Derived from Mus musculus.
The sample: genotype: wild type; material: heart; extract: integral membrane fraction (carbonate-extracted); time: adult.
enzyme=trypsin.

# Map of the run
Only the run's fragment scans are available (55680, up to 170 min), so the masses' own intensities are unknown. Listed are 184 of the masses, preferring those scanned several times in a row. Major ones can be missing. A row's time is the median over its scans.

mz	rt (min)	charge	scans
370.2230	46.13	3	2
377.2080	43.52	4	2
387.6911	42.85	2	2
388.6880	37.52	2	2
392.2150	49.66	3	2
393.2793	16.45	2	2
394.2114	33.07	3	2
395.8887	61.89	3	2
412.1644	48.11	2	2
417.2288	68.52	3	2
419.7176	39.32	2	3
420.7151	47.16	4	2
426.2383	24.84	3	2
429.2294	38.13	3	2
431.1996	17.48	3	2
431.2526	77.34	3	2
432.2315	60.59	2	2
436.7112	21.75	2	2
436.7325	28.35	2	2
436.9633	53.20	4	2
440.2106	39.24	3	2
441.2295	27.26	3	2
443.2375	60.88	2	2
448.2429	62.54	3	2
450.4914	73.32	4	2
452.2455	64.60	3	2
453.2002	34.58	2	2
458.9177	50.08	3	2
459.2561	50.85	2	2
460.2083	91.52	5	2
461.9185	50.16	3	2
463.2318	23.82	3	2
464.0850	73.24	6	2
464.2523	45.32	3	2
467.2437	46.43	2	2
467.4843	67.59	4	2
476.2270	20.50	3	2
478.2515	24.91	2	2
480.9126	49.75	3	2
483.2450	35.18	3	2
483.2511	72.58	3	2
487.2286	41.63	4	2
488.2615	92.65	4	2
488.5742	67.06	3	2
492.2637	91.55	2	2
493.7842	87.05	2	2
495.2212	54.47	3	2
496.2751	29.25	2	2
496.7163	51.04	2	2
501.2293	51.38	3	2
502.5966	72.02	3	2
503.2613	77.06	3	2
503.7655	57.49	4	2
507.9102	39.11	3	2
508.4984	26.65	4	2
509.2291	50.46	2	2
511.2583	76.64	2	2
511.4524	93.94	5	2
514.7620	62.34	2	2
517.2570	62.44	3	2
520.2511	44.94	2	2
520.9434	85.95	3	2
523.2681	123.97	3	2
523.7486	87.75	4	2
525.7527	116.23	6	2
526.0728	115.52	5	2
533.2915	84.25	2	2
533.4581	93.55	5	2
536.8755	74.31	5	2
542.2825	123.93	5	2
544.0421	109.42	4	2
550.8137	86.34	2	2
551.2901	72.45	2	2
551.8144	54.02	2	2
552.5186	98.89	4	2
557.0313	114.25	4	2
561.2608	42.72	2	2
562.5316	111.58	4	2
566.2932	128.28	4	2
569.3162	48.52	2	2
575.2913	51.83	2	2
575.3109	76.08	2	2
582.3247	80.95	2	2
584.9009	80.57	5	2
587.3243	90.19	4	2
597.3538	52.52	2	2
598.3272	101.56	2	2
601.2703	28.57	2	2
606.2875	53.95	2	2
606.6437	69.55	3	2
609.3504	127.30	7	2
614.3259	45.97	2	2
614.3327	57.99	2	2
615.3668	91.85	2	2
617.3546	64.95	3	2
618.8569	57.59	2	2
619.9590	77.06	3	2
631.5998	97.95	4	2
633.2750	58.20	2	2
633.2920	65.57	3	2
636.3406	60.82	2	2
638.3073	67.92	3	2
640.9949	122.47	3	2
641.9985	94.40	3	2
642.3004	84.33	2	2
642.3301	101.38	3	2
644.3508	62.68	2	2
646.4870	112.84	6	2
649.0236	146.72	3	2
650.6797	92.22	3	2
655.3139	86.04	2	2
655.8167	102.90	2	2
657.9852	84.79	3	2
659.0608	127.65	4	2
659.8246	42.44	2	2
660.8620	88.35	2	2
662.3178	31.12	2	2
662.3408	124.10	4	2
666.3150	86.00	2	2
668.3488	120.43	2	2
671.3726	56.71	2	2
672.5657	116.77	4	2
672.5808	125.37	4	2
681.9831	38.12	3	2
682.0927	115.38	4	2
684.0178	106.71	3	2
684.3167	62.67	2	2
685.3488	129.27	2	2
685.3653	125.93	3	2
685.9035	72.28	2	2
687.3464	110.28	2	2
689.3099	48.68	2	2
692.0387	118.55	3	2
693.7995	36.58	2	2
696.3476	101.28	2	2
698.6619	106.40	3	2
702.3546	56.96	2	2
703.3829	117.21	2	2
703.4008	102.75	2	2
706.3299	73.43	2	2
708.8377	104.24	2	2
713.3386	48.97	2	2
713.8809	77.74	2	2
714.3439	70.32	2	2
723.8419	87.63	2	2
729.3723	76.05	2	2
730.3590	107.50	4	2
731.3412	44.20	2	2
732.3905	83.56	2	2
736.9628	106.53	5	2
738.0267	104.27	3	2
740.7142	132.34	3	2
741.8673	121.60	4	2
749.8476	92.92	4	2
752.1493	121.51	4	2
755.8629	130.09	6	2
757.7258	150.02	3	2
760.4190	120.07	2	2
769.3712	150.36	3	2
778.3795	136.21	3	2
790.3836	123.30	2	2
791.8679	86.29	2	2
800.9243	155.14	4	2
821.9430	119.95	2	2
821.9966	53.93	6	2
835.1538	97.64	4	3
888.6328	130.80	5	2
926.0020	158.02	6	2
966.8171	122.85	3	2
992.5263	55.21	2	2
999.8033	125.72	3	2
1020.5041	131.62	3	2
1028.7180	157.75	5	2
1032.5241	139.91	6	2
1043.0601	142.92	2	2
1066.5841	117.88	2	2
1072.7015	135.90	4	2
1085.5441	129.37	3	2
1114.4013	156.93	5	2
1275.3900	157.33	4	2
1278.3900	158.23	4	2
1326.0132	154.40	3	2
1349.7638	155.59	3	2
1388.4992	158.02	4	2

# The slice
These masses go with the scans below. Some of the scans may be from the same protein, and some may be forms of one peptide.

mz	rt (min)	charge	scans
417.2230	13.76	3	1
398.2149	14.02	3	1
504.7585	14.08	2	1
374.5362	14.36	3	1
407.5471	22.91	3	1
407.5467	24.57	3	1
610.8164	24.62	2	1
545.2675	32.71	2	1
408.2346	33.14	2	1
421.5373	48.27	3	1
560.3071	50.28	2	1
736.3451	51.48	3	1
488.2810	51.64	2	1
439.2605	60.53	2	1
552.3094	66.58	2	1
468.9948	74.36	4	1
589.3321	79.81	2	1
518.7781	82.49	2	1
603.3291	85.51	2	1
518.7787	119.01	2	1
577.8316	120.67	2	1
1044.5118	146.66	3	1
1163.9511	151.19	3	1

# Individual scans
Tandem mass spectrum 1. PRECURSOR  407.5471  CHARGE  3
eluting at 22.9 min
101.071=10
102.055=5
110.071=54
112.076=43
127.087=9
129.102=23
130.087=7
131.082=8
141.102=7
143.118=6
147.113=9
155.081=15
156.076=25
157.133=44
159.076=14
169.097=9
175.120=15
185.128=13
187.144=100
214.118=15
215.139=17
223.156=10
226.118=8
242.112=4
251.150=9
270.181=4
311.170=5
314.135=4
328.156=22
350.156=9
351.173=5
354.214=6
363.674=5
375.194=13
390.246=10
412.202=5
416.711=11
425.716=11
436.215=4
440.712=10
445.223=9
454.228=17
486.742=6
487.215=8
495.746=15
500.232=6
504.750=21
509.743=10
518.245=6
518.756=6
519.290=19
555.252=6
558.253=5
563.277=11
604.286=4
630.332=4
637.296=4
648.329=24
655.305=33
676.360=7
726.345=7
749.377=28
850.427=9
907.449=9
Annotation:
- immonium H, 110.07
- y_1, 156.08
- a_2, 157.13
- b_2, 185.13
- internal-GPA, 226.12
- internal-K[+27.9949]GP, 311.17
- y_6++, 328.16
- y_3, 350.16
- y_7++, 363.67
- y_8++, 412.20
- y_9++, 440.71
- y_4, 487.22
- internal-PAHGH, 500.23
- y_10++, 518.76
- y_5, 558.25
- y_6, 655.31
- y_7, 726.35
Plausible peptides:
#1 ALK[+27.9949]GPAPAHGHH - good
Protein: ATP synthase F(0) complex subunit j, mitochondrial (Atp5mj, P56379)

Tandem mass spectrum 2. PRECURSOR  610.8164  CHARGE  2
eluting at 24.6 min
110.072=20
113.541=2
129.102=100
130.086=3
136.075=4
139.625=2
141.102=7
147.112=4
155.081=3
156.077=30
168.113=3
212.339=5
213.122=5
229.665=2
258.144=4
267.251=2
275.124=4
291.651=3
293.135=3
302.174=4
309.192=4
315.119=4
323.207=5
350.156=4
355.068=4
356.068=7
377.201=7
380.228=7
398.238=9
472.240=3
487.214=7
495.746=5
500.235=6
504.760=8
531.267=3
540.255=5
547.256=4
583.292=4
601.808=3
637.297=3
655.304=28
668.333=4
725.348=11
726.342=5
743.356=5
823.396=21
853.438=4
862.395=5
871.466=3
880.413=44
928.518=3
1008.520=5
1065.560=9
The same neutral mass as scan 1, at another charge, but 2 min later. A modification may sit on another residue here, which would move the fragments between the two sites. The peaks in common include scan 1's y_1, y_3, y_4, y_6 and y_7.
Annotation:
- immonium H, 110.07
- internal-GP, 155.08
- y_1, 156.08
- b_2, 213.12
- y_2-H2O, 275.12
- y_2, 293.14
- b_3-H2O, 323.21
- y_3, 350.16
- b_4-H2O, 380.23
- b_4, 398.24
- y_4, 487.21
- internal-PAHGH, 500.24
- y_10++, 504.76
- internal-PAPAHG, 531.27
- prec-H2O++, 601.81
- y_6, 655.30
- y_7, 726.34
- y_8, 823.40
- b_9, 871.47
- y_9, 880.41
- y_10, 1008.52
- b_11, 1065.56
Plausible peptides:
#1 [+27.9949]-ALKGPAPAHGHH - good
Protein: ATP synthase F(0) complex subunit j, mitochondrial (Atp5mj, P56379)

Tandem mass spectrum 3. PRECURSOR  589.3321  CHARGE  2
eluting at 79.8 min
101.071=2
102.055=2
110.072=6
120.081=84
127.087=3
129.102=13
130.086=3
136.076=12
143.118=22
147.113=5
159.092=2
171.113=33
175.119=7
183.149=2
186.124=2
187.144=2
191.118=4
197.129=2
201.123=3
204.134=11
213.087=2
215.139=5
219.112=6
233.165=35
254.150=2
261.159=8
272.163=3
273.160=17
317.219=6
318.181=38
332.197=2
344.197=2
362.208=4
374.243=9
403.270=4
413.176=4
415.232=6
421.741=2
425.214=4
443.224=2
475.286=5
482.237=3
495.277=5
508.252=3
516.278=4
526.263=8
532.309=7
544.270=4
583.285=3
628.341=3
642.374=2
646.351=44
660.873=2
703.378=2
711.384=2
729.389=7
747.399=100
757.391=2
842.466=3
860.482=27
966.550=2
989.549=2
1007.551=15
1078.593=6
Annotation:
- immonium F, 120.08
- y_1-H2O, 129.10
- y_1-NH3, 130.09
- a_2, 143.12
- y_1, 147.11
- b_2, 171.11
- y_2-H2O, 186.12
- internal-IT-CO, 187.14
- internal-AF-CO, 191.12
- internal-IT-H2O, 197.13
- y_2, 204.13
- internal-IT, 215.14
- internal-AF, 219.11
- internal-FI-CO, 233.17
- internal-ITG-H2O, 254.15
- internal-FI, 261.16
- internal-ITG, 272.16
- y_3, 317.22
- b_3, 318.18
- internal-AFI, 332.20
- internal-FIT-H2O, 344.20
- internal-FIT, 362.21
- y_4, 374.24
- y_10-H2O++, 421.74
- y_5, 475.29
- y_11-H2O++, 495.28
- b_5, 532.31
- b_7-H2O, 628.34
- b_7, 646.35
- b_8, 703.38
- y_9-H2O, 729.39
- y_9, 747.40
- y_10-H2O, 842.47
- y_10, 860.48
- y_11-H2O, 989.55
- y_11, 1007.55
- y_12, 1078.59
Plausible peptides:
#1 VAFITGGGTGLGK - firm
Protein: 2,4-dienoyl-CoA reductase [(3E)-enoyl-CoA-producing], mitochondrial (Decr1, Q9CQ62)

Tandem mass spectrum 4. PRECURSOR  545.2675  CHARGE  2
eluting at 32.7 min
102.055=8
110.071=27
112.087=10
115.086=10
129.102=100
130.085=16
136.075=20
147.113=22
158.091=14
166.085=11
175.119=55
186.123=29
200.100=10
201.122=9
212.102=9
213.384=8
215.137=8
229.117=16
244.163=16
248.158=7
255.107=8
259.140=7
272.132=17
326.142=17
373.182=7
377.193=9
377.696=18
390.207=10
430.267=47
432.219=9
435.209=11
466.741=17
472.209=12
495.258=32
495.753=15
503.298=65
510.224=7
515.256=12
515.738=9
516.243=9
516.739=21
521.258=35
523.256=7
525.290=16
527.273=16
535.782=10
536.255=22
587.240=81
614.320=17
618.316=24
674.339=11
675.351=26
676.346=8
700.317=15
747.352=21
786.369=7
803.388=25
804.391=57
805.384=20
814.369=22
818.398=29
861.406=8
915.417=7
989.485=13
Annotation:
- immonium E, 102.06
- immonium R-NH3, 112.09
- y_1-NH3, 158.09
- y_1, 175.12
- b_2-NH3, 255.11
- y_2-NH3, 259.14
- b_2, 272.13
- b_3-NH3, 326.14
- y_3-NH3, 373.18
- y_3, 390.21
- b_4, 472.21
- y_4, 503.30
- prec-H2O++, 536.26
- b_5, 587.24
- y_5, 618.32
- b_6, 700.32
- y_6, 747.35
- a_7, 786.37
- b_7, 814.37
- y_7, 818.40
- b_8, 915.42
Plausible peptides:
#1 [+27.9949]-SRAEDLNTR - tentative
#2 S[+27.9949]RAEDLNTR - tentative
Protein: Transmembrane emp24 domain-containing protein 7 (Tmed7, D3YZZ5)

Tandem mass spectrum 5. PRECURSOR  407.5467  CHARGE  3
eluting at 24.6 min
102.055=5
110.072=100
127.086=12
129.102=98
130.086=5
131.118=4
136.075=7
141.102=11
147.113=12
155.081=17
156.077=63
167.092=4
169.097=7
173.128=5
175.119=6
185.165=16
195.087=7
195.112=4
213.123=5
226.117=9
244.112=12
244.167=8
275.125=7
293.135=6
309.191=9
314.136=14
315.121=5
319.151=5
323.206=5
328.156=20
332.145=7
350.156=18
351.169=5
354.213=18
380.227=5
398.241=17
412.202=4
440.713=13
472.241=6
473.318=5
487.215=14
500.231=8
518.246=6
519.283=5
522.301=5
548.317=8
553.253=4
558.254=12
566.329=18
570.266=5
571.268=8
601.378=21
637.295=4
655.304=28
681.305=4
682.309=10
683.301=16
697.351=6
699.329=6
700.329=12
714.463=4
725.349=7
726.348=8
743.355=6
The same neutral mass as scan 2, in a different charge state and at about the same time. Shared peaks include that scan's b_2, b_4, y_1, y_2, y_3, y_4, y_6 and y_7.
Annotation:
- immonium H, 110.07
- internal-GP-CO, 127.09
- internal-PA-CO, 141.10
- internal-GP, 155.08
- y_1, 156.08
- internal-HG-CO, 167.09
- internal-PA, 169.10
- internal-HG, 195.09
- b_2-H2O, 195.11
- b_2, 213.12
- internal-GPA, 226.12
- y_4++, 244.11
- y_2-H2O, 275.13
- y_2, 293.14
- b_3-H2O, 323.21
- y_6++, 328.16
- y_3-H2O, 332.15
- y_3, 350.16
- internal-KGPA, 354.21
- b_4-H2O, 380.23
- b_4, 398.24
- y_8++, 412.20
- y_9++, 440.71
- y_4, 487.22
- b_6-H2O, 548.32
- y_5, 558.25
- b_6, 566.33
- y_6, 655.30
- y_7, 726.35
Plausible peptides:
#1 [+27.9949]-ALKGPAPAHGHH - good
Protein: ATP synthase F(0) complex subunit j, mitochondrial (Atp5mj, P56379)

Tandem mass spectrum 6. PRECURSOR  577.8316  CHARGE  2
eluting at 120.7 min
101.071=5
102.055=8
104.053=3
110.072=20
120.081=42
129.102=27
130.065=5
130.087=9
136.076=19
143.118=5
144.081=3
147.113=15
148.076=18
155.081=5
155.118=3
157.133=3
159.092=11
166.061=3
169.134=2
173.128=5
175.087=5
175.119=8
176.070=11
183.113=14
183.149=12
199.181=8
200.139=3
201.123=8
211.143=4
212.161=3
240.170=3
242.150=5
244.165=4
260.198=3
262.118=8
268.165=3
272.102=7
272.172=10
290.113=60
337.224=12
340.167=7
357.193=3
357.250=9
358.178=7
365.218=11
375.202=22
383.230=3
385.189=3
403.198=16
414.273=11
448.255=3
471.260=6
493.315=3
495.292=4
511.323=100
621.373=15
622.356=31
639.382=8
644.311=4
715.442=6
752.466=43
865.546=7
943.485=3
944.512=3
Annotation:
- immonium Q, 101.07
- immonium F, 120.08
- y_1-H2O, 129.10
- y_1-NH3, 130.09
- y_1, 147.11
- a_1, 148.08
- internal-PG, 155.08
- b_1, 176.07
- internal-PI-CO, 183.15
- internal-PI, 211.14
- internal-IQ, 242.15
- y_2, 260.20
- a_2, 262.12
- internal-GPI, 268.17
- b_2-H2O, 272.10
- b_2, 290.11
- y_3, 357.25
- internal-PGPI, 365.22
- a_3, 375.20
- b_3-H2O, 385.19
- b_3, 403.20
- y_4, 414.27
- y_5, 511.32
- y_6-NH3, 622.36
- y_6, 639.38
- y_7, 752.47
- y_8, 865.55
Plausible peptides:
#1 [+27.9949]-FNIIQPGPIK - good
Protein: 2,4-dienoyl-CoA reductase [(3E)-enoyl-CoA-producing], mitochondrial (Decr1, Q9CQ62)

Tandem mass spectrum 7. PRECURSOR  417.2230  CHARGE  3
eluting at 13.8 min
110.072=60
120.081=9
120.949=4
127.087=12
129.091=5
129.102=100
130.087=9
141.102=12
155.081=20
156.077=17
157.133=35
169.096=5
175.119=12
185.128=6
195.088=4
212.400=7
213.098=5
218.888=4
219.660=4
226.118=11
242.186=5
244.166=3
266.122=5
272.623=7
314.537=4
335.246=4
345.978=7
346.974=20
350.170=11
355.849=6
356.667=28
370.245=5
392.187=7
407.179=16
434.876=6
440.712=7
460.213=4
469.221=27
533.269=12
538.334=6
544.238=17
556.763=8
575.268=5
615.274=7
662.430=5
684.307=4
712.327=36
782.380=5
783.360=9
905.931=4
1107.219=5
Relative to scan 1, the neutral mass is about 29.03 Da heavier. The peaks in common include scan 1's b_2 and y_1. Shifted by that mass, divided by the ion's charge: that scan's y_10++ to 533.27.
Annotation:
- immonium H, 110.07
- internal-GP-CO, 127.09
- internal-PA-CO, 141.10
- internal-GP, 155.08
- y_1, 156.08
- a_2, 157.13
- internal-PA, 169.10
- b_2, 185.13
- internal-HG, 195.09
- internal-GPA, 226.12
- internal-LK, 242.19
- y_4++, 272.62
- y_10+++, 355.85
- y_6++, 356.67
- b_4, 370.25
- y_7++, 392.19
- y_3, 407.18
- y_8++, 440.71
- y_9++, 469.22
- y_10++, 533.27
- b_6, 538.33
- y_4, 544.24
- y_5, 615.27
- y_6, 712.33
- y_7, 783.36
Plausible peptides:
#1 ALKGPAPAHGH[+57.0215]H - tentative
#2 ALKGPAPAHGHH[+57.0215] - speculative
Protein: ATP synthase F(0) complex subunit j, mitochondrial (Atp5mj, P56379), if the peptide is right

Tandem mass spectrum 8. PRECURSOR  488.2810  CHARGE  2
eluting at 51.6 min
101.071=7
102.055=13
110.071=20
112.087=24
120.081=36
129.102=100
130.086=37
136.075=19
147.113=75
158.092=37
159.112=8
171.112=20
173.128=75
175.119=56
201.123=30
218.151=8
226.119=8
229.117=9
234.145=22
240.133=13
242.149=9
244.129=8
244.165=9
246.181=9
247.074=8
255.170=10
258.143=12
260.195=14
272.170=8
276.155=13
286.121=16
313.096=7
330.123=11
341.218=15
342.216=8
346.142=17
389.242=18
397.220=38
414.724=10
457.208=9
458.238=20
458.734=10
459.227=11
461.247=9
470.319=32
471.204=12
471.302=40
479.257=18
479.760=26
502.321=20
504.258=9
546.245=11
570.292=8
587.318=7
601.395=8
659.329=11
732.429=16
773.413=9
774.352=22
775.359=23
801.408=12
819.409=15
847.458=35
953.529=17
Annotation:
- immonium E, 102.06
- y_1-H2O, 129.10
- y_1-NH3, 130.09
- y_1, 147.11
- b_2-H2O, 226.12
- b_2, 244.13
- y_2-H2O, 258.14
- y_2, 276.16
- internal-DMV, 346.14
- y_3, 389.24
- b_4-NH3, 457.21
- internal-DMVI, 459.23
- prec-NH3++, 479.76
- y_4, 502.32
- b_5-NH3, 570.29
- b_5, 587.32
- y_5, 601.40
- y_6, 732.43
- y_7, 847.46
Plausible peptides:
#1 KDMVILEK - firm
Protein: Coiled-coil domain-containing protein 90B, mitochondrial (Ccdc90b, Q8C3X2) (or a close relative)

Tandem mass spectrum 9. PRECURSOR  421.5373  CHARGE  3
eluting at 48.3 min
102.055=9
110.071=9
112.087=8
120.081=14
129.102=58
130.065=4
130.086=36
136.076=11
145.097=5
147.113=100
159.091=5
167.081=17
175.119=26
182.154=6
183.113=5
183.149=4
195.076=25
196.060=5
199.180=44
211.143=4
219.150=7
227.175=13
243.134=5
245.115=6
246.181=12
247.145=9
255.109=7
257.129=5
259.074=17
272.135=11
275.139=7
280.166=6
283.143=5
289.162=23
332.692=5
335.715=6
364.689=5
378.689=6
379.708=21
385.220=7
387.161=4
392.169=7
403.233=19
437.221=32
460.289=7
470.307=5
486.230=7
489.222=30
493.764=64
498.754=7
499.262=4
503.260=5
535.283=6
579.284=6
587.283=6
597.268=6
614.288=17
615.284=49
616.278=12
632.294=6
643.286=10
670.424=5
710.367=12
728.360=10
Annotation:
- a_1, 102.06
- immonium R-NH3, 112.09
- y_1, 175.12
- y_4++, 245.12
- b_2-H2O, 259.07
- b_6-H2O++, 378.69
- y_6++, 379.71
- internal-IDR, 385.22
- y_3, 392.17
- y_7++, 437.22
- y_4, 489.22
- y_8++, 493.76
- b_5-H2O, 643.29
Plausible peptides:
#1 EM[+15.9949]IDRIPC[+57.0215]GR - firm
Protein: 2,4-dienoyl-CoA reductase [(3E)-enoyl-CoA-producing], mitochondrial (Decr1, Q9CQ62)

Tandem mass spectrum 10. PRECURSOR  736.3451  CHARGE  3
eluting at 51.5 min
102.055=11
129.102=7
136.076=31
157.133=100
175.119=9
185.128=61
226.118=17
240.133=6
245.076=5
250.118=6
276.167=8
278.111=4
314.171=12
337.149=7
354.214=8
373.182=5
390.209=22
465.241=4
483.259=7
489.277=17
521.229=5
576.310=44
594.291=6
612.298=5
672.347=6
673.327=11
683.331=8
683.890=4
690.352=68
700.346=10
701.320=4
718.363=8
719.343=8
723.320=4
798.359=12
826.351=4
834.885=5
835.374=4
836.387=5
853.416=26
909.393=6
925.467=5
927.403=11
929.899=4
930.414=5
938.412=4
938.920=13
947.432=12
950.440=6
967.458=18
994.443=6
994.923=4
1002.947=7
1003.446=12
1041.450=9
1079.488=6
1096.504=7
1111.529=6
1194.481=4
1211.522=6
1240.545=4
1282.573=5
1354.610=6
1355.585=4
Annotation:
- immonium E, 102.06
- immonium Y, 136.08
- a_2, 157.13
- y_1, 175.12
- b_2, 185.13
- internal-PQ, 226.12
- internal-DE, 245.08
- internal-NY-CO, 250.12
- y_2, 276.17
- internal-NY, 278.11
- b_3, 314.17
- internal-PQK, 354.21
- y_3-NH3, 373.18
- y_3, 390.21
- internal-EPQK, 483.26
- y_4, 489.28
- y_5, 576.31
- internal-PQKEE, 612.30
- y_6-H2O, 672.35
- y_6-NH3, 673.33
- internal-PQKEEA, 683.33
- y_6, 690.35
- y_7-NH3, 836.39
- y_7, 853.42
- b_8, 925.47
- y_16-NH3++, 938.92
- y_16++, 947.43
- y_8-NH3, 950.44
- y_8, 967.46
- y_17-H2O++, 1002.95
- y_17-NH3++, 1003.45
- y_9, 1096.50
- b_10, 1111.53
- y_10, 1211.52
- y_11, 1282.57
- b_12, 1354.61
Plausible peptides:
#1 AIEPQKEEADENYNSVNTR - firm
Protein: Syntaxin-4 (Stx4, P70452)

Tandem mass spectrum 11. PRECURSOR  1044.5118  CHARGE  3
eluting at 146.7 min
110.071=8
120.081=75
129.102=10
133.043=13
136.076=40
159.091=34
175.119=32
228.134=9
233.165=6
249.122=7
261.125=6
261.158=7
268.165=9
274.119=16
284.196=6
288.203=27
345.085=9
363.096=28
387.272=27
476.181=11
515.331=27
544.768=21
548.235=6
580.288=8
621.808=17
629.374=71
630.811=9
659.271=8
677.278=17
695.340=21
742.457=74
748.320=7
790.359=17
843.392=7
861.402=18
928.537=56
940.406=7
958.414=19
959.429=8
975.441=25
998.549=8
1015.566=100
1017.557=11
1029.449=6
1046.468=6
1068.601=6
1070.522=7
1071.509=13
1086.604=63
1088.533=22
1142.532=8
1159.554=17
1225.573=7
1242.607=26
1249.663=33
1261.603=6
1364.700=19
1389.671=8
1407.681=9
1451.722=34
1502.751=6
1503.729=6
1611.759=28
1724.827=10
Annotation:
- immonium F, 120.08
- immonium C(cam), 133.04
- immonium Y, 136.08
- immonium W, 159.09
- y_1, 175.12
- internal-NL, 228.13
- internal-FL-CO, 233.17
- internal-TF, 249.12
- internal-FL, 261.16
- internal-LC[+57.0215], 274.12
- internal-AVI, 284.20
- y_2, 288.20
- internal-C[+57.0215]SD-H2O, 345.09
- internal-C[+57.0215]SD, 363.10
- y_3, 387.27
- internal-LC[+57.0215]SD, 476.18
- y_5, 515.33
- b_5, 548.24
- y_6, 629.37
- b_6-H2O, 659.27
- b_6, 677.28
- y_7, 742.46
- b_7, 790.36
- b_8-H2O, 843.39
- b_8, 861.40
- y_8, 928.54
- b_9-NH3, 958.41
- b_9, 975.44
- y_9-NH3, 998.55
- y_9, 1015.57
- y_10-H2O, 1068.60
- b_10-H2O, 1070.52
- b_10-NH3, 1071.51
- y_10, 1086.60
- b_10, 1088.53
- b_11-NH3, 1142.53
- b_11, 1159.55
- b_12-H2O, 1242.61
- y_11, 1249.66
- y_12, 1364.70
- b_13-H2O, 1389.67
- b_13, 1407.68
- y_13, 1451.72
- b_14-H2O, 1502.75
- b_14-NH3, 1503.73
- y_14, 1611.76
- y_15, 1724.83
Plausible peptides:
#1 LGTM[+15.9949]EELANLATFLC[+57.0215]SDYASWINGAVIR - firm
Protein: 2,4-dienoyl-CoA reductase [(3E)-enoyl-CoA-producing], mitochondrial (Decr1, Q9CQ62)

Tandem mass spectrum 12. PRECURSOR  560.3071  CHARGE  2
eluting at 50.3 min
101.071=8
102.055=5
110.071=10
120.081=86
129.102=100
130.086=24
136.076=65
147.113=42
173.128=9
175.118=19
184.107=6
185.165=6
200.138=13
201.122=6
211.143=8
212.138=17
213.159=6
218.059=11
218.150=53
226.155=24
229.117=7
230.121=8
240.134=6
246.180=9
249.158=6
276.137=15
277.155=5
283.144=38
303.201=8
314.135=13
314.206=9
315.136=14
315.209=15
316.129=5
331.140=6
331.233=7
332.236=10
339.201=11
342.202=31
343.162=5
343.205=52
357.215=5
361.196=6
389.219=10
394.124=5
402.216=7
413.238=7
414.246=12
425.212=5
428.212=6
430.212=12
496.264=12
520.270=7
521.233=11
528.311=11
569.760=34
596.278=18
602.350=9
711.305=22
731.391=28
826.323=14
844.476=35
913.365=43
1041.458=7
Annotation:
- immonium Q, 101.07
- immonium E, 102.06
- y_1-H2O, 129.10
- y_1-NH3, 130.09
- y_1, 147.11
- b_2-CH4SO, 212.14
- y_2, 246.18
- b_2, 276.14
- y_3-NH3, 357.22
- b_3, 389.22
- prec-CH4SO++, 528.31
- y_5, 602.35
- y_6, 731.39
- y_7, 844.48
Plausible peptides:
#1 M[+15.9949]KIELDQVK - firm
Protein: Coiled-coil domain-containing protein 90B, mitochondrial (Ccdc90b, Q8C3X2)

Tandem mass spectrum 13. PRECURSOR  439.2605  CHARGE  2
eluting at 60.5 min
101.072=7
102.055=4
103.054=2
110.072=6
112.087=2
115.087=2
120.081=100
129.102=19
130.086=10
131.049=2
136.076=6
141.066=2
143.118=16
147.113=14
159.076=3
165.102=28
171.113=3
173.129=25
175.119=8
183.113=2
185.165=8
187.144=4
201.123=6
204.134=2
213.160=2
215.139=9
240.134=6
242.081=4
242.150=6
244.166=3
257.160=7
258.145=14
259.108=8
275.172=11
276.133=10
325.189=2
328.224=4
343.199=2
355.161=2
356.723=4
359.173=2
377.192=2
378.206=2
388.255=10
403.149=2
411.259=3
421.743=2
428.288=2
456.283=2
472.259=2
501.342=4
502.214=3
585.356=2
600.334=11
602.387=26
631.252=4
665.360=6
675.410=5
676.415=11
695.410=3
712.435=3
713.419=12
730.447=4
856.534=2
Annotation:
- immonium Q, 101.07
- immonium F, 120.08
- y_1-H2O, 129.10
- y_1-NH3, 130.09
- y_1, 147.11
- internal-TL-CO, 187.14
- internal-TL, 215.14
- internal-IQ, 242.15
- y_2-H2O, 257.16
- y_2-NH3, 258.15
- b_2-NH3, 259.11
- y_2, 275.17
- b_2, 276.13
- internal-QTL-H2O, 325.19
- internal-TLI, 328.22
- internal-QTL, 343.20
- y_6-H2O++, 356.72
- b_3-H2O, 359.17
- y_3, 388.26
- internal-QTLI, 456.28
- b_4-H2O, 472.26
- y_4, 501.34
- y_5-NH3, 585.36
- y_5, 602.39
- y_6-H2O, 712.44
- y_6-NH3, 713.42
- y_6, 730.45
Plausible peptides:
#1 FQTLIQK - firm
Protein: ATP synthase F(0) complex subunit j, mitochondrial (Atp5mj, P56379) (or a close relative)

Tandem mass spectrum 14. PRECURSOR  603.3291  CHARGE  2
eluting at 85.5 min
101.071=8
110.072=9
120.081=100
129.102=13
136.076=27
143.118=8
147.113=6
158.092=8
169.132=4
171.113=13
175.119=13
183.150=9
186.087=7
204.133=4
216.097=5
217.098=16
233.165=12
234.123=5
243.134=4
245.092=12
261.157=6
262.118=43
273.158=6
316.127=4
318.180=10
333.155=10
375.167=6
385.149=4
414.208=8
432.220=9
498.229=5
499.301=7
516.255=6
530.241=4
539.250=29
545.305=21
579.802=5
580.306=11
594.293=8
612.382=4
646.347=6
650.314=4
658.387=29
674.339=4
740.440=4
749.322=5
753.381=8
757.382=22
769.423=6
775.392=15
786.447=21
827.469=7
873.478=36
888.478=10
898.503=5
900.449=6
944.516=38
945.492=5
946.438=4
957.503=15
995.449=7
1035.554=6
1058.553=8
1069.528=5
Relative to scan 3, this peptide measures about 27.99 Da heavier. Recurring here: scan 3's b_2, b_3, y_1 and y_2. Shifted by that mass: that scan's b_7 to 674.34, y_9 to 775.39, y_10 to 888.48, y_11 to 1035.55.
Annotation:
- immonium F, 120.08
- y_1-H2O, 129.10
- a_2, 143.12
- y_1, 147.11
- b_2, 171.11
- y_2, 204.13
- internal-GGT, 216.10
- b_3, 318.18
- y_8, 646.35
- b_7, 674.34
- y_9-H2O, 757.38
- y_9, 775.39
- y_10, 888.48
- y_11, 1035.55
Plausible peptides:
#1 VAFIT[+27.9949]GGGTGLGK - tentative
#2 VAFITGGGT[+27.9949]GLGK - speculative
Protein: 2,4-dienoyl-CoA reductase [(3E)-enoyl-CoA-producing], mitochondrial (Decr1, Q9CQ62)

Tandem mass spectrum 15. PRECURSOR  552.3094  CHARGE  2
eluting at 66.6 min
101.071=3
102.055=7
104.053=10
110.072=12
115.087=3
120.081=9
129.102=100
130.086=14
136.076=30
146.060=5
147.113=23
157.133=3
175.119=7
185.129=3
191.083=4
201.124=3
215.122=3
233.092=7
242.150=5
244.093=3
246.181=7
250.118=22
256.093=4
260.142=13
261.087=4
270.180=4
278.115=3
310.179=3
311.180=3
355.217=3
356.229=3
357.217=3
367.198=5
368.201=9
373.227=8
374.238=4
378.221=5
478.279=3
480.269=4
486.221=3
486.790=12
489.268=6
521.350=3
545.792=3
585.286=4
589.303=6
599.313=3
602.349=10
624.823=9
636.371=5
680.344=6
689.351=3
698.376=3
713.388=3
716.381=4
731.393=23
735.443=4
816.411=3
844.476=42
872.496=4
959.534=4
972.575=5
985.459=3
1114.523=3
Against scan 12, the neutral mass is about 16.00 Da lighter. Recurring here: that scan's y_1, y_2, y_5, y_6 and y_7. Moved by the same mass: that scan's b_2 to 260.14, b_3 to 373.23.
Annotation:
- immonium Q, 101.07
- immonium E, 102.06
- immonium M, 104.05
- y_1-H2O, 129.10
- y_1-NH3, 130.09
- y_1, 147.11
- y_2, 246.18
- b_2, 260.14
- b_3-H2O, 355.22
- y_3-H2O, 356.23
- y_3-NH3, 357.22
- b_3, 373.23
- y_3, 374.24
- y_8-NH3++, 478.28
- internal-ELDQ, 486.22
- y_8++, 486.79
- y_4, 489.27
- y_5, 602.35
- y_6-H2O, 713.39
- y_6, 731.39
- y_7, 844.48
- y_8, 972.58
Plausible peptides:
#1 MKIELDQVK - firm
Protein: Coiled-coil domain-containing protein 90B, mitochondrial (Ccdc90b, Q8C3X2)
Likely co-fragmented peptide: NYEASMSHVDKFVK (3+, m/z 552.27): b_2 278.12, y_5 636.37, y_6 735.44, y_7 872.50, y_8 959.53

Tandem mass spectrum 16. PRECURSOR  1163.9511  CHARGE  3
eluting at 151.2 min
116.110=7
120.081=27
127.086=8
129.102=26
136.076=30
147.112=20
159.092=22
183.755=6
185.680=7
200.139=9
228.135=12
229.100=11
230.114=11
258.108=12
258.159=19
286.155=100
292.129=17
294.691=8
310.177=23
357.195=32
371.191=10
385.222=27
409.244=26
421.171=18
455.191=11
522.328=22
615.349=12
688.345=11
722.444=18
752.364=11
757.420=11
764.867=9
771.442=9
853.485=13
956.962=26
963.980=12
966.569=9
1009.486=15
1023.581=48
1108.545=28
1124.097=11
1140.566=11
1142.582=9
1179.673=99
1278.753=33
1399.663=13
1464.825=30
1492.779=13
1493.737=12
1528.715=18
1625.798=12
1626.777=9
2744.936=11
Annotation:
- y_1-H2O, 129.10
- immonium Y, 136.08
- y_1, 147.11
- immonium W, 159.09
- internal-QV-CO, 200.14
- internal-QV, 228.14
- internal-PM, 229.10
- internal-TQ, 230.11
- internal-QE, 258.11
- a_2, 258.16
- b_2, 286.16
- internal-YQ, 292.13
- y_2, 310.18
- internal-PMK, 357.20
- internal-QEI, 371.19
- b_3, 385.22
- y_3, 409.24
- internal-YQE, 421.17
- y_4, 522.33
- b_11-H2O++, 688.35
- y_6, 722.44
- internal-PYYTQV, 752.36
- y_7, 853.49
- b_15++, 956.96
- y_8, 966.57
- y_9, 1023.58
- y_11, 1179.67
- y_12, 1278.75
- y_13, 1464.83
- b_12, 1492.78
Plausible peptides:
#1 VWVPMKPYYTQVYQEIWVGVGLMSLIVYK - firm
Protein: ATP synthase F(0) complex subunit j, mitochondrial (Atp5mj, P56379)

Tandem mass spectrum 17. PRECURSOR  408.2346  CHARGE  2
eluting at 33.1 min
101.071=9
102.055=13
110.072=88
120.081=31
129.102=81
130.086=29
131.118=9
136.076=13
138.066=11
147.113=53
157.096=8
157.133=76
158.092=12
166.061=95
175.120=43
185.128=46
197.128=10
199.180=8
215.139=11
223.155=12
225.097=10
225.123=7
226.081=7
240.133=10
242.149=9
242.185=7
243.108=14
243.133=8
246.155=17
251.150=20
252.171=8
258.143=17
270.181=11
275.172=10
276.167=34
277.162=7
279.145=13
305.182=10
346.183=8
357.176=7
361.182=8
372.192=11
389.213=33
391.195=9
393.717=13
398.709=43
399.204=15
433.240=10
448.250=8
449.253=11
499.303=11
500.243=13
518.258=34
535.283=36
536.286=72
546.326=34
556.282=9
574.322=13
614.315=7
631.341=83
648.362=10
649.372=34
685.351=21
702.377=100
Annotation:
- immonium Q, 101.07
- immonium E, 102.06
- y_1-H2O, 129.10
- y_1-NH3, 130.09
- y_1, 147.11
- a_2, 157.13
- b_2, 185.13
- y_2-NH3, 258.14
- y_2, 275.17
- internal-LEN, 357.18
- y_3, 389.21
- y_4-H2O, 500.24
- y_4, 518.26
- y_5-NH3, 614.32
- y_5, 631.34
- y_6-NH3, 685.35
- y_6, 702.38
Plausible peptides:
#1 IALENQK - firm
Protein: Syntaxin-4 (Stx4, P70452)

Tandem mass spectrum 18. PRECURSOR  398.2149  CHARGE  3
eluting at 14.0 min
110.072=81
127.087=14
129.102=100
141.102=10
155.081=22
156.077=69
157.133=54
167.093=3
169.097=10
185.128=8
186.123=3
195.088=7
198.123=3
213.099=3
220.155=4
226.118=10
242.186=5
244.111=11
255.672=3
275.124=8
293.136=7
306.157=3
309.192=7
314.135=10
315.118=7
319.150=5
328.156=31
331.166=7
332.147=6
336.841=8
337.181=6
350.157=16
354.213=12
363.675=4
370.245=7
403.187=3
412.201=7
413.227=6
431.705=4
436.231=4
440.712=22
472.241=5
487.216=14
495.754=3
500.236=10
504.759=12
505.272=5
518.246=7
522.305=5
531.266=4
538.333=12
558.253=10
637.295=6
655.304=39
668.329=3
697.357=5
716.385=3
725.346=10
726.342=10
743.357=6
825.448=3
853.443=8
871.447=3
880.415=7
Compared with scan 2, the neutral mass is about 28.00 Da lighter. The peaks in common include scan 2's y_1, y_2, y_3, y_4, y_6, y_7, y_9 and y_10++. Shifted by that mass: scan 2's b_2 to 185.13, b_4 to 370.25.
Annotation:
- immonium H, 110.07
- internal-GP-CO, 127.09
- internal-PA-CO, 141.10
- internal-GP, 155.08
- y_1, 156.08
- a_2, 157.13
- internal-HG-CO, 167.09
- internal-PA, 169.10
- b_2, 185.13
- internal-KG, 186.12
- internal-HG, 195.09
- internal-GPA, 226.12
- internal-LK, 242.19
- y_4++, 244.11
- y_2-H2O, 275.12
- y_2, 293.14
- internal-PAH, 306.16
- b_7-H2O++, 309.19
- y_6++, 328.16
- y_3-H2O, 332.15
- y_10+++, 336.84
- y_3, 350.16
- internal-KGPA, 354.21
- y_7++, 363.68
- b_4, 370.25
- y_8++, 412.20
- y_9++, 440.71
- y_4, 487.22
- internal-PAHGH, 500.24
- y_10++, 504.76
- internal-PAPAHG, 531.27
- b_6, 538.33
- y_5, 558.25
- y_6, 655.30
- y_7, 726.34
- y_9, 880.42
Plausible peptides:
#1 ALKGPAPAHGHH - firm
Protein: ATP synthase F(0) complex subunit j, mitochondrial (Atp5mj, P56379)

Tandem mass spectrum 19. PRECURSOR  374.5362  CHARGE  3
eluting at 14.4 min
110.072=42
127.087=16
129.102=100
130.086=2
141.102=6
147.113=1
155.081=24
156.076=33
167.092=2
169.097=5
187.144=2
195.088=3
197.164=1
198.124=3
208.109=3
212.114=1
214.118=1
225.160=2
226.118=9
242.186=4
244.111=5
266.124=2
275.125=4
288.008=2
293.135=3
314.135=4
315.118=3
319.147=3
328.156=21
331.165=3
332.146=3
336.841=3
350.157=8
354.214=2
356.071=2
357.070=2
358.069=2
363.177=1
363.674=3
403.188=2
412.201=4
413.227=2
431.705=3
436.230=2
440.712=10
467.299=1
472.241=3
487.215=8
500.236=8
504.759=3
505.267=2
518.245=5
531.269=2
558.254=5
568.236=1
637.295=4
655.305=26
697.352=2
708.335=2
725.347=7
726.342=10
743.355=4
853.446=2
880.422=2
Relative to scan 18, the neutral mass is about 71.04 Da lighter. Shared peaks include scan 18's y_6++, y_7, y_7++, y_8++, y_9, y_9++, y_10++ and y_10+++. Shifted by that mass: scan 18's b_6 to 467.30 (b_5 here).
Annotation:
- immonium H, 110.07
- internal-GP-CO, 127.09
- b_3-H2O++, 141.10
- internal-GP, 155.08
- y_1, 156.08
- internal-HG-CO, 167.09
- internal-PA, 169.10
- internal-HG, 195.09
- b_2-NH3, 225.16
- internal-GPA, 226.12
- b_2, 242.19
- y_4++, 244.11
- internal-AHG, 266.12
- y_2-H2O, 275.13
- y_2, 293.14
- y_6++, 328.16
- y_3-H2O, 332.15
- y_10+++, 336.84
- y_3, 350.16
- internal-KGPA, 354.21
- internal-PAHG, 363.18
- y_7++, 363.67
- y_8++, 412.20
- y_9++, 440.71
- b_5, 467.30
- y_4, 487.22
- internal-PAHGH, 500.24
- y_10++, 504.76
- internal-PAPAHG, 531.27
- y_5, 558.25
- y_6, 655.31
- y_7, 726.34
- y_9, 880.42
Plausible peptides:
#1 LKGPAPAHGHH - firm
Protein: ATP synthase F(0) complex subunit j, mitochondrial (Atp5mj, P56379)

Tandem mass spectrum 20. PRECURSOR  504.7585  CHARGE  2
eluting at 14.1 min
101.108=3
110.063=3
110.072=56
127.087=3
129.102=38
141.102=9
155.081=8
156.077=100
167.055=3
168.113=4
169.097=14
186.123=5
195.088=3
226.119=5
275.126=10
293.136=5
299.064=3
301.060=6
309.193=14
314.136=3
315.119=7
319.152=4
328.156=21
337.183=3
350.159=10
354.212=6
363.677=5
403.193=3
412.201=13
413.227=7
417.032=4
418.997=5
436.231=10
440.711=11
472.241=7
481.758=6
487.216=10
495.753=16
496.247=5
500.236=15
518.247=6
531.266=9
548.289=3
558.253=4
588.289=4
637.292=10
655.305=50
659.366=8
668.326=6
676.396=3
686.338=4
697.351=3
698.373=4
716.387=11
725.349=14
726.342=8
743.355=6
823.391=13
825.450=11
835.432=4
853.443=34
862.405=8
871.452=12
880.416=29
Relative to scan 19, this peptide measures about 113.08 Da lighter. Recurring here: scan 19's y_5, y_6, y_6++, y_7, y_7++, y_8++, y_9 and y_9++. Moved by the same mass: that scan's b_5 to 354.21 (b_4 here).
Annotation:
- a_1, 101.11
- immonium H, 110.07
- internal-GP-CO, 127.09
- internal-GP, 155.08
- y_1, 156.08
- b_2-H2O, 168.11
- b_2-NH3, 169.10
- b_2, 186.12
- internal-HG, 195.09
- internal-GPA, 226.12
- y_2-H2O, 275.13
- y_2, 293.14
- y_6++, 328.16
- b_4-NH3, 337.18
- y_3, 350.16
- b_4, 354.21
- y_7++, 363.68
- y_8++, 412.20
- y_9++, 440.71
- y_4, 487.22
- prec-H2O++, 495.75
- prec-NH3++, 496.25
- internal-PAHGH, 500.24
- internal-PAPAHG, 531.27
- y_5, 558.25
- y_6, 655.31
- b_7, 659.37
- b_8-H2O, 698.37
- b_8, 716.39
- y_7, 726.34
- y_8, 823.39
- a_9, 825.45
- b_9-H2O, 835.43
- b_9, 853.44
- y_9, 880.42
Plausible peptides:
#1 KGPAPAHGHH - firm
Protein: ATP synthase F(0) complex subunit j, mitochondrial (Atp5mj, P56379)

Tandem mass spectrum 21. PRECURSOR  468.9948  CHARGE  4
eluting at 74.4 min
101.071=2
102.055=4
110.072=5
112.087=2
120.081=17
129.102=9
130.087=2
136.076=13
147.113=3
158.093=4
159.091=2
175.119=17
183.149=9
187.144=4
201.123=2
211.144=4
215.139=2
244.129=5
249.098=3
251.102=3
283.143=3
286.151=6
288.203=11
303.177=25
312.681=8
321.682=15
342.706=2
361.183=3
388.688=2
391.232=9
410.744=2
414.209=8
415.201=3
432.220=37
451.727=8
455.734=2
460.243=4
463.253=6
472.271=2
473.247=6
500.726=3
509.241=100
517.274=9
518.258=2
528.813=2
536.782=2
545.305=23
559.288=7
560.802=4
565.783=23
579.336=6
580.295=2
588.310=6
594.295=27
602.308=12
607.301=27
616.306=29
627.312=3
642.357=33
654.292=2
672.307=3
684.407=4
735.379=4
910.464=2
Annotation:
- immonium Q, 101.07
- immonium E, 102.06
- immonium R-NH3, 112.09
- immonium Y, 136.08
- y_1-NH3, 158.09
- y_1, 175.12
- internal-PL-CO, 183.15
- internal-IT-CO, 187.14
- internal-PL, 211.14
- internal-IT, 215.14
- a_2, 251.10
- y_2-NH3, 286.15
- y_2, 303.18
- y_5++, 321.68
- y_3-H2O, 414.21
- y_3, 432.22
- b_7++, 451.73
- b_8-NH3++, 500.73
- b_8++, 509.24
- y_4, 545.31
- b_9++, 565.78
- b_10-H2O++, 607.30
- b_10++, 616.31
- y_5, 642.36
Plausible peptides:
#1 DYDRRPVDITPLEQR - firm
Protein: Coiled-coil domain-containing protein 90B, mitochondrial (Ccdc90b, Q8C3X2)

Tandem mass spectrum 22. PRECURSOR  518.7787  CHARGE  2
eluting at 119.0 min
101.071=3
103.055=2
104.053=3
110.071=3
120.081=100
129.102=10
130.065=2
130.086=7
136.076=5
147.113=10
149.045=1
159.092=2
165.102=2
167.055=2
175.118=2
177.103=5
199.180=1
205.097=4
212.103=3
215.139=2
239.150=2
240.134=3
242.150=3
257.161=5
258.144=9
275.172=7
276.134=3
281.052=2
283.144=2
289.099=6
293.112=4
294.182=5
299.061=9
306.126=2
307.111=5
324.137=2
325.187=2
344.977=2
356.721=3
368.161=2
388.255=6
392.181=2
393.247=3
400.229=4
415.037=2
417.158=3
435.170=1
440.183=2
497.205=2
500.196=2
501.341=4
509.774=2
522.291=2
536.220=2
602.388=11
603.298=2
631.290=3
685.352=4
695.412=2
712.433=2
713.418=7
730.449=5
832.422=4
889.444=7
Compared with scan 13, the neutral mass is about 159.04 Da heavier. Recurring here: scan 13's y_1, y_2, y_3, y_4, y_5 and y_6. Shifted by that mass: that scan's b_2 to 435.17 (b_3 here).
Annotation:
- immonium Q, 101.07
- immonium M, 104.05
- immonium F, 120.08
- y_1-H2O, 129.10
- y_1-NH3, 130.09
- y_1, 147.11
- internal-TL, 215.14
- internal-IQ, 242.15
- y_2-H2O, 257.16
- y_2-NH3, 258.14
- y_2, 275.17
- internal-FQ, 276.13
- b_2-H2O, 289.10
- b_2, 307.11
- y_6-H2O++, 356.72
- y_3, 388.26
- b_3-H2O, 417.16
- b_3, 435.17
- y_4, 501.34
- prec-H2O++, 509.77
- b_4, 536.22
- y_5, 602.39
- b_5-H2O, 631.29
- y_6-H2O, 712.43
- y_6-NH3, 713.42
- y_6, 730.45
Plausible peptides:
#1 [+27.9949]-MFQTLIQK - fair
Protein: ATP synthase F(0) complex subunit j, mitochondrial (Atp5mj, P56379), if the peptide is right

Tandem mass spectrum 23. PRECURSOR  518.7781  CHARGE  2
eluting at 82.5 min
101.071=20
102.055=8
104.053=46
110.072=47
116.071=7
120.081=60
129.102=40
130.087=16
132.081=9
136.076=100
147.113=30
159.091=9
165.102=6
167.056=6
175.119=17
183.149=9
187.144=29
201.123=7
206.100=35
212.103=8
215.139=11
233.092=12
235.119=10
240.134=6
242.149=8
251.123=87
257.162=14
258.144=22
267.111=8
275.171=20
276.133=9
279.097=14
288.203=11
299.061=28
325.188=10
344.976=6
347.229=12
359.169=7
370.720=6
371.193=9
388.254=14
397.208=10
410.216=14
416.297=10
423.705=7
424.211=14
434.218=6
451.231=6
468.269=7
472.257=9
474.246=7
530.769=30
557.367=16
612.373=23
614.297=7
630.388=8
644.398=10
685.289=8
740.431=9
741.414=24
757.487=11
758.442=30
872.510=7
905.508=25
Compared with scan 13, this peptide measures about 159.04 Da heavier. Recurring here: that scan's y_1, y_2 and y_3.
Annotation:
- immonium Q, 101.07
- immonium M, 104.05
- immonium F, 120.08
- y_1-H2O, 129.10
- y_1-NH3, 130.09
- y_1, 147.11
- a_2, 251.12
- y_2-H2O, 257.16
- y_2-NH3, 258.14
- y_2, 275.17
- y_6-H2O++, 370.72
- internal-QT[+27.9949]L, 371.19
- y_3, 388.25
- y_5-H2O, 612.37
- y_5, 630.39
- y_6-H2O, 740.43
- y_6-NH3, 741.41
- y_6, 758.44
- y_7, 905.51
Plausible peptides:
#1 MFQT[+27.9949]LIQK - good
Protein: ATP synthase F(0) complex subunit j, mitochondrial (Atp5mj, P56379)

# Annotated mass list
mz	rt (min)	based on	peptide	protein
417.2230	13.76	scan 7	ALKGPAPAHGH[+57.0215]H (uncertain)	Atp5mj, if the peptide is right
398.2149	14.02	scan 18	ALKGPAPAHGHH	Atp5mj
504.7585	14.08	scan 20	KGPAPAHGHH	Atp5mj
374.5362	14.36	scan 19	LKGPAPAHGHH	Atp5mj
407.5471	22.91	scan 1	ALK[+27.9949]GPAPAHGHH	Atp5mj
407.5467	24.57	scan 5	[+27.9949]-ALKGPAPAHGHH	Atp5mj
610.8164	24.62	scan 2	[+27.9949]-ALKGPAPAHGHH	Atp5mj
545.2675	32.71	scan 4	[+27.9949]-SRAEDLNTR (site uncertain)	Tmed7
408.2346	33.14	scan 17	IALENQK	Stx4
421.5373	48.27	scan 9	EM[+15.9949]IDRIPC[+57.0215]GR	Decr1
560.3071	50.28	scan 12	M[+15.9949]KIELDQVK	Ccdc90b
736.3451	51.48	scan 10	AIEPQKEEADENYNSVNTR	Stx4
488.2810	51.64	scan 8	KDMVILEK	Ccdc90b (or a close relative)
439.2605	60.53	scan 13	FQTLIQK	Atp5mj (or a close relative)
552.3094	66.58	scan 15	MKIELDQVK	Ccdc90b
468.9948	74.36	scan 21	DYDRRPVDITPLEQR	Ccdc90b
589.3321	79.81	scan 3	VAFITGGGTGLGK	Decr1
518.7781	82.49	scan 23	MFQT[+27.9949]LIQK	Atp5mj
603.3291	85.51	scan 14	VAFIT[+27.9949]GGGTGLGK (site uncertain)	Decr1
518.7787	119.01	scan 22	[+27.9949]-MFQTLIQK (uncertain)	Atp5mj, if the peptide is right
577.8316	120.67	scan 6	[+27.9949]-FNIIQPGPIK	Decr1
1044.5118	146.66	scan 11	LGTM[+15.9949]EELANLATFLC[+57.0215]SDYASWINGAVIR	Decr1
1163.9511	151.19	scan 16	VWVPMKPYYTQVYQEIWVGVGLMSLIVYK	Atp5mj

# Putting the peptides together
- Scans 1, 2, 5, 13, 16, 18, 19, 20 and 23: 6 peptides of ATP synthase F(0) complex subunit j, mitochondrial (Atp5mj, P56379). These scans cover residues 1-37 and 47-58 of its 58 residues. 1 of the peptides could also come from a close relative. Scans 7 and 22 may belong here too.
- Scans 3, 6, 9, 11 and 14: 4 peptides of 2,4-dienoyl-CoA reductase [(3E)-enoyl-CoA-producing], mitochondrial (Decr1, Q9CQ62). These scans cover residues 61-73, 235-244 and 261-298 of its 335 residues.
- Scans 8, 12, 15 and 21: 3 peptides of Coiled-coil domain-containing protein 90B, mitochondrial (Ccdc90b, Q8C3X2). These scans cover residues 43-57, 124-131 and 144-152 of its 256 residues. 1 of the peptides could also come from a close relative.
- Scans 10 and 17: 2 peptides of Syntaxin-4 (Stx4, P70452). These scans cover residues 103-121 and 261-267 of its 298 residues.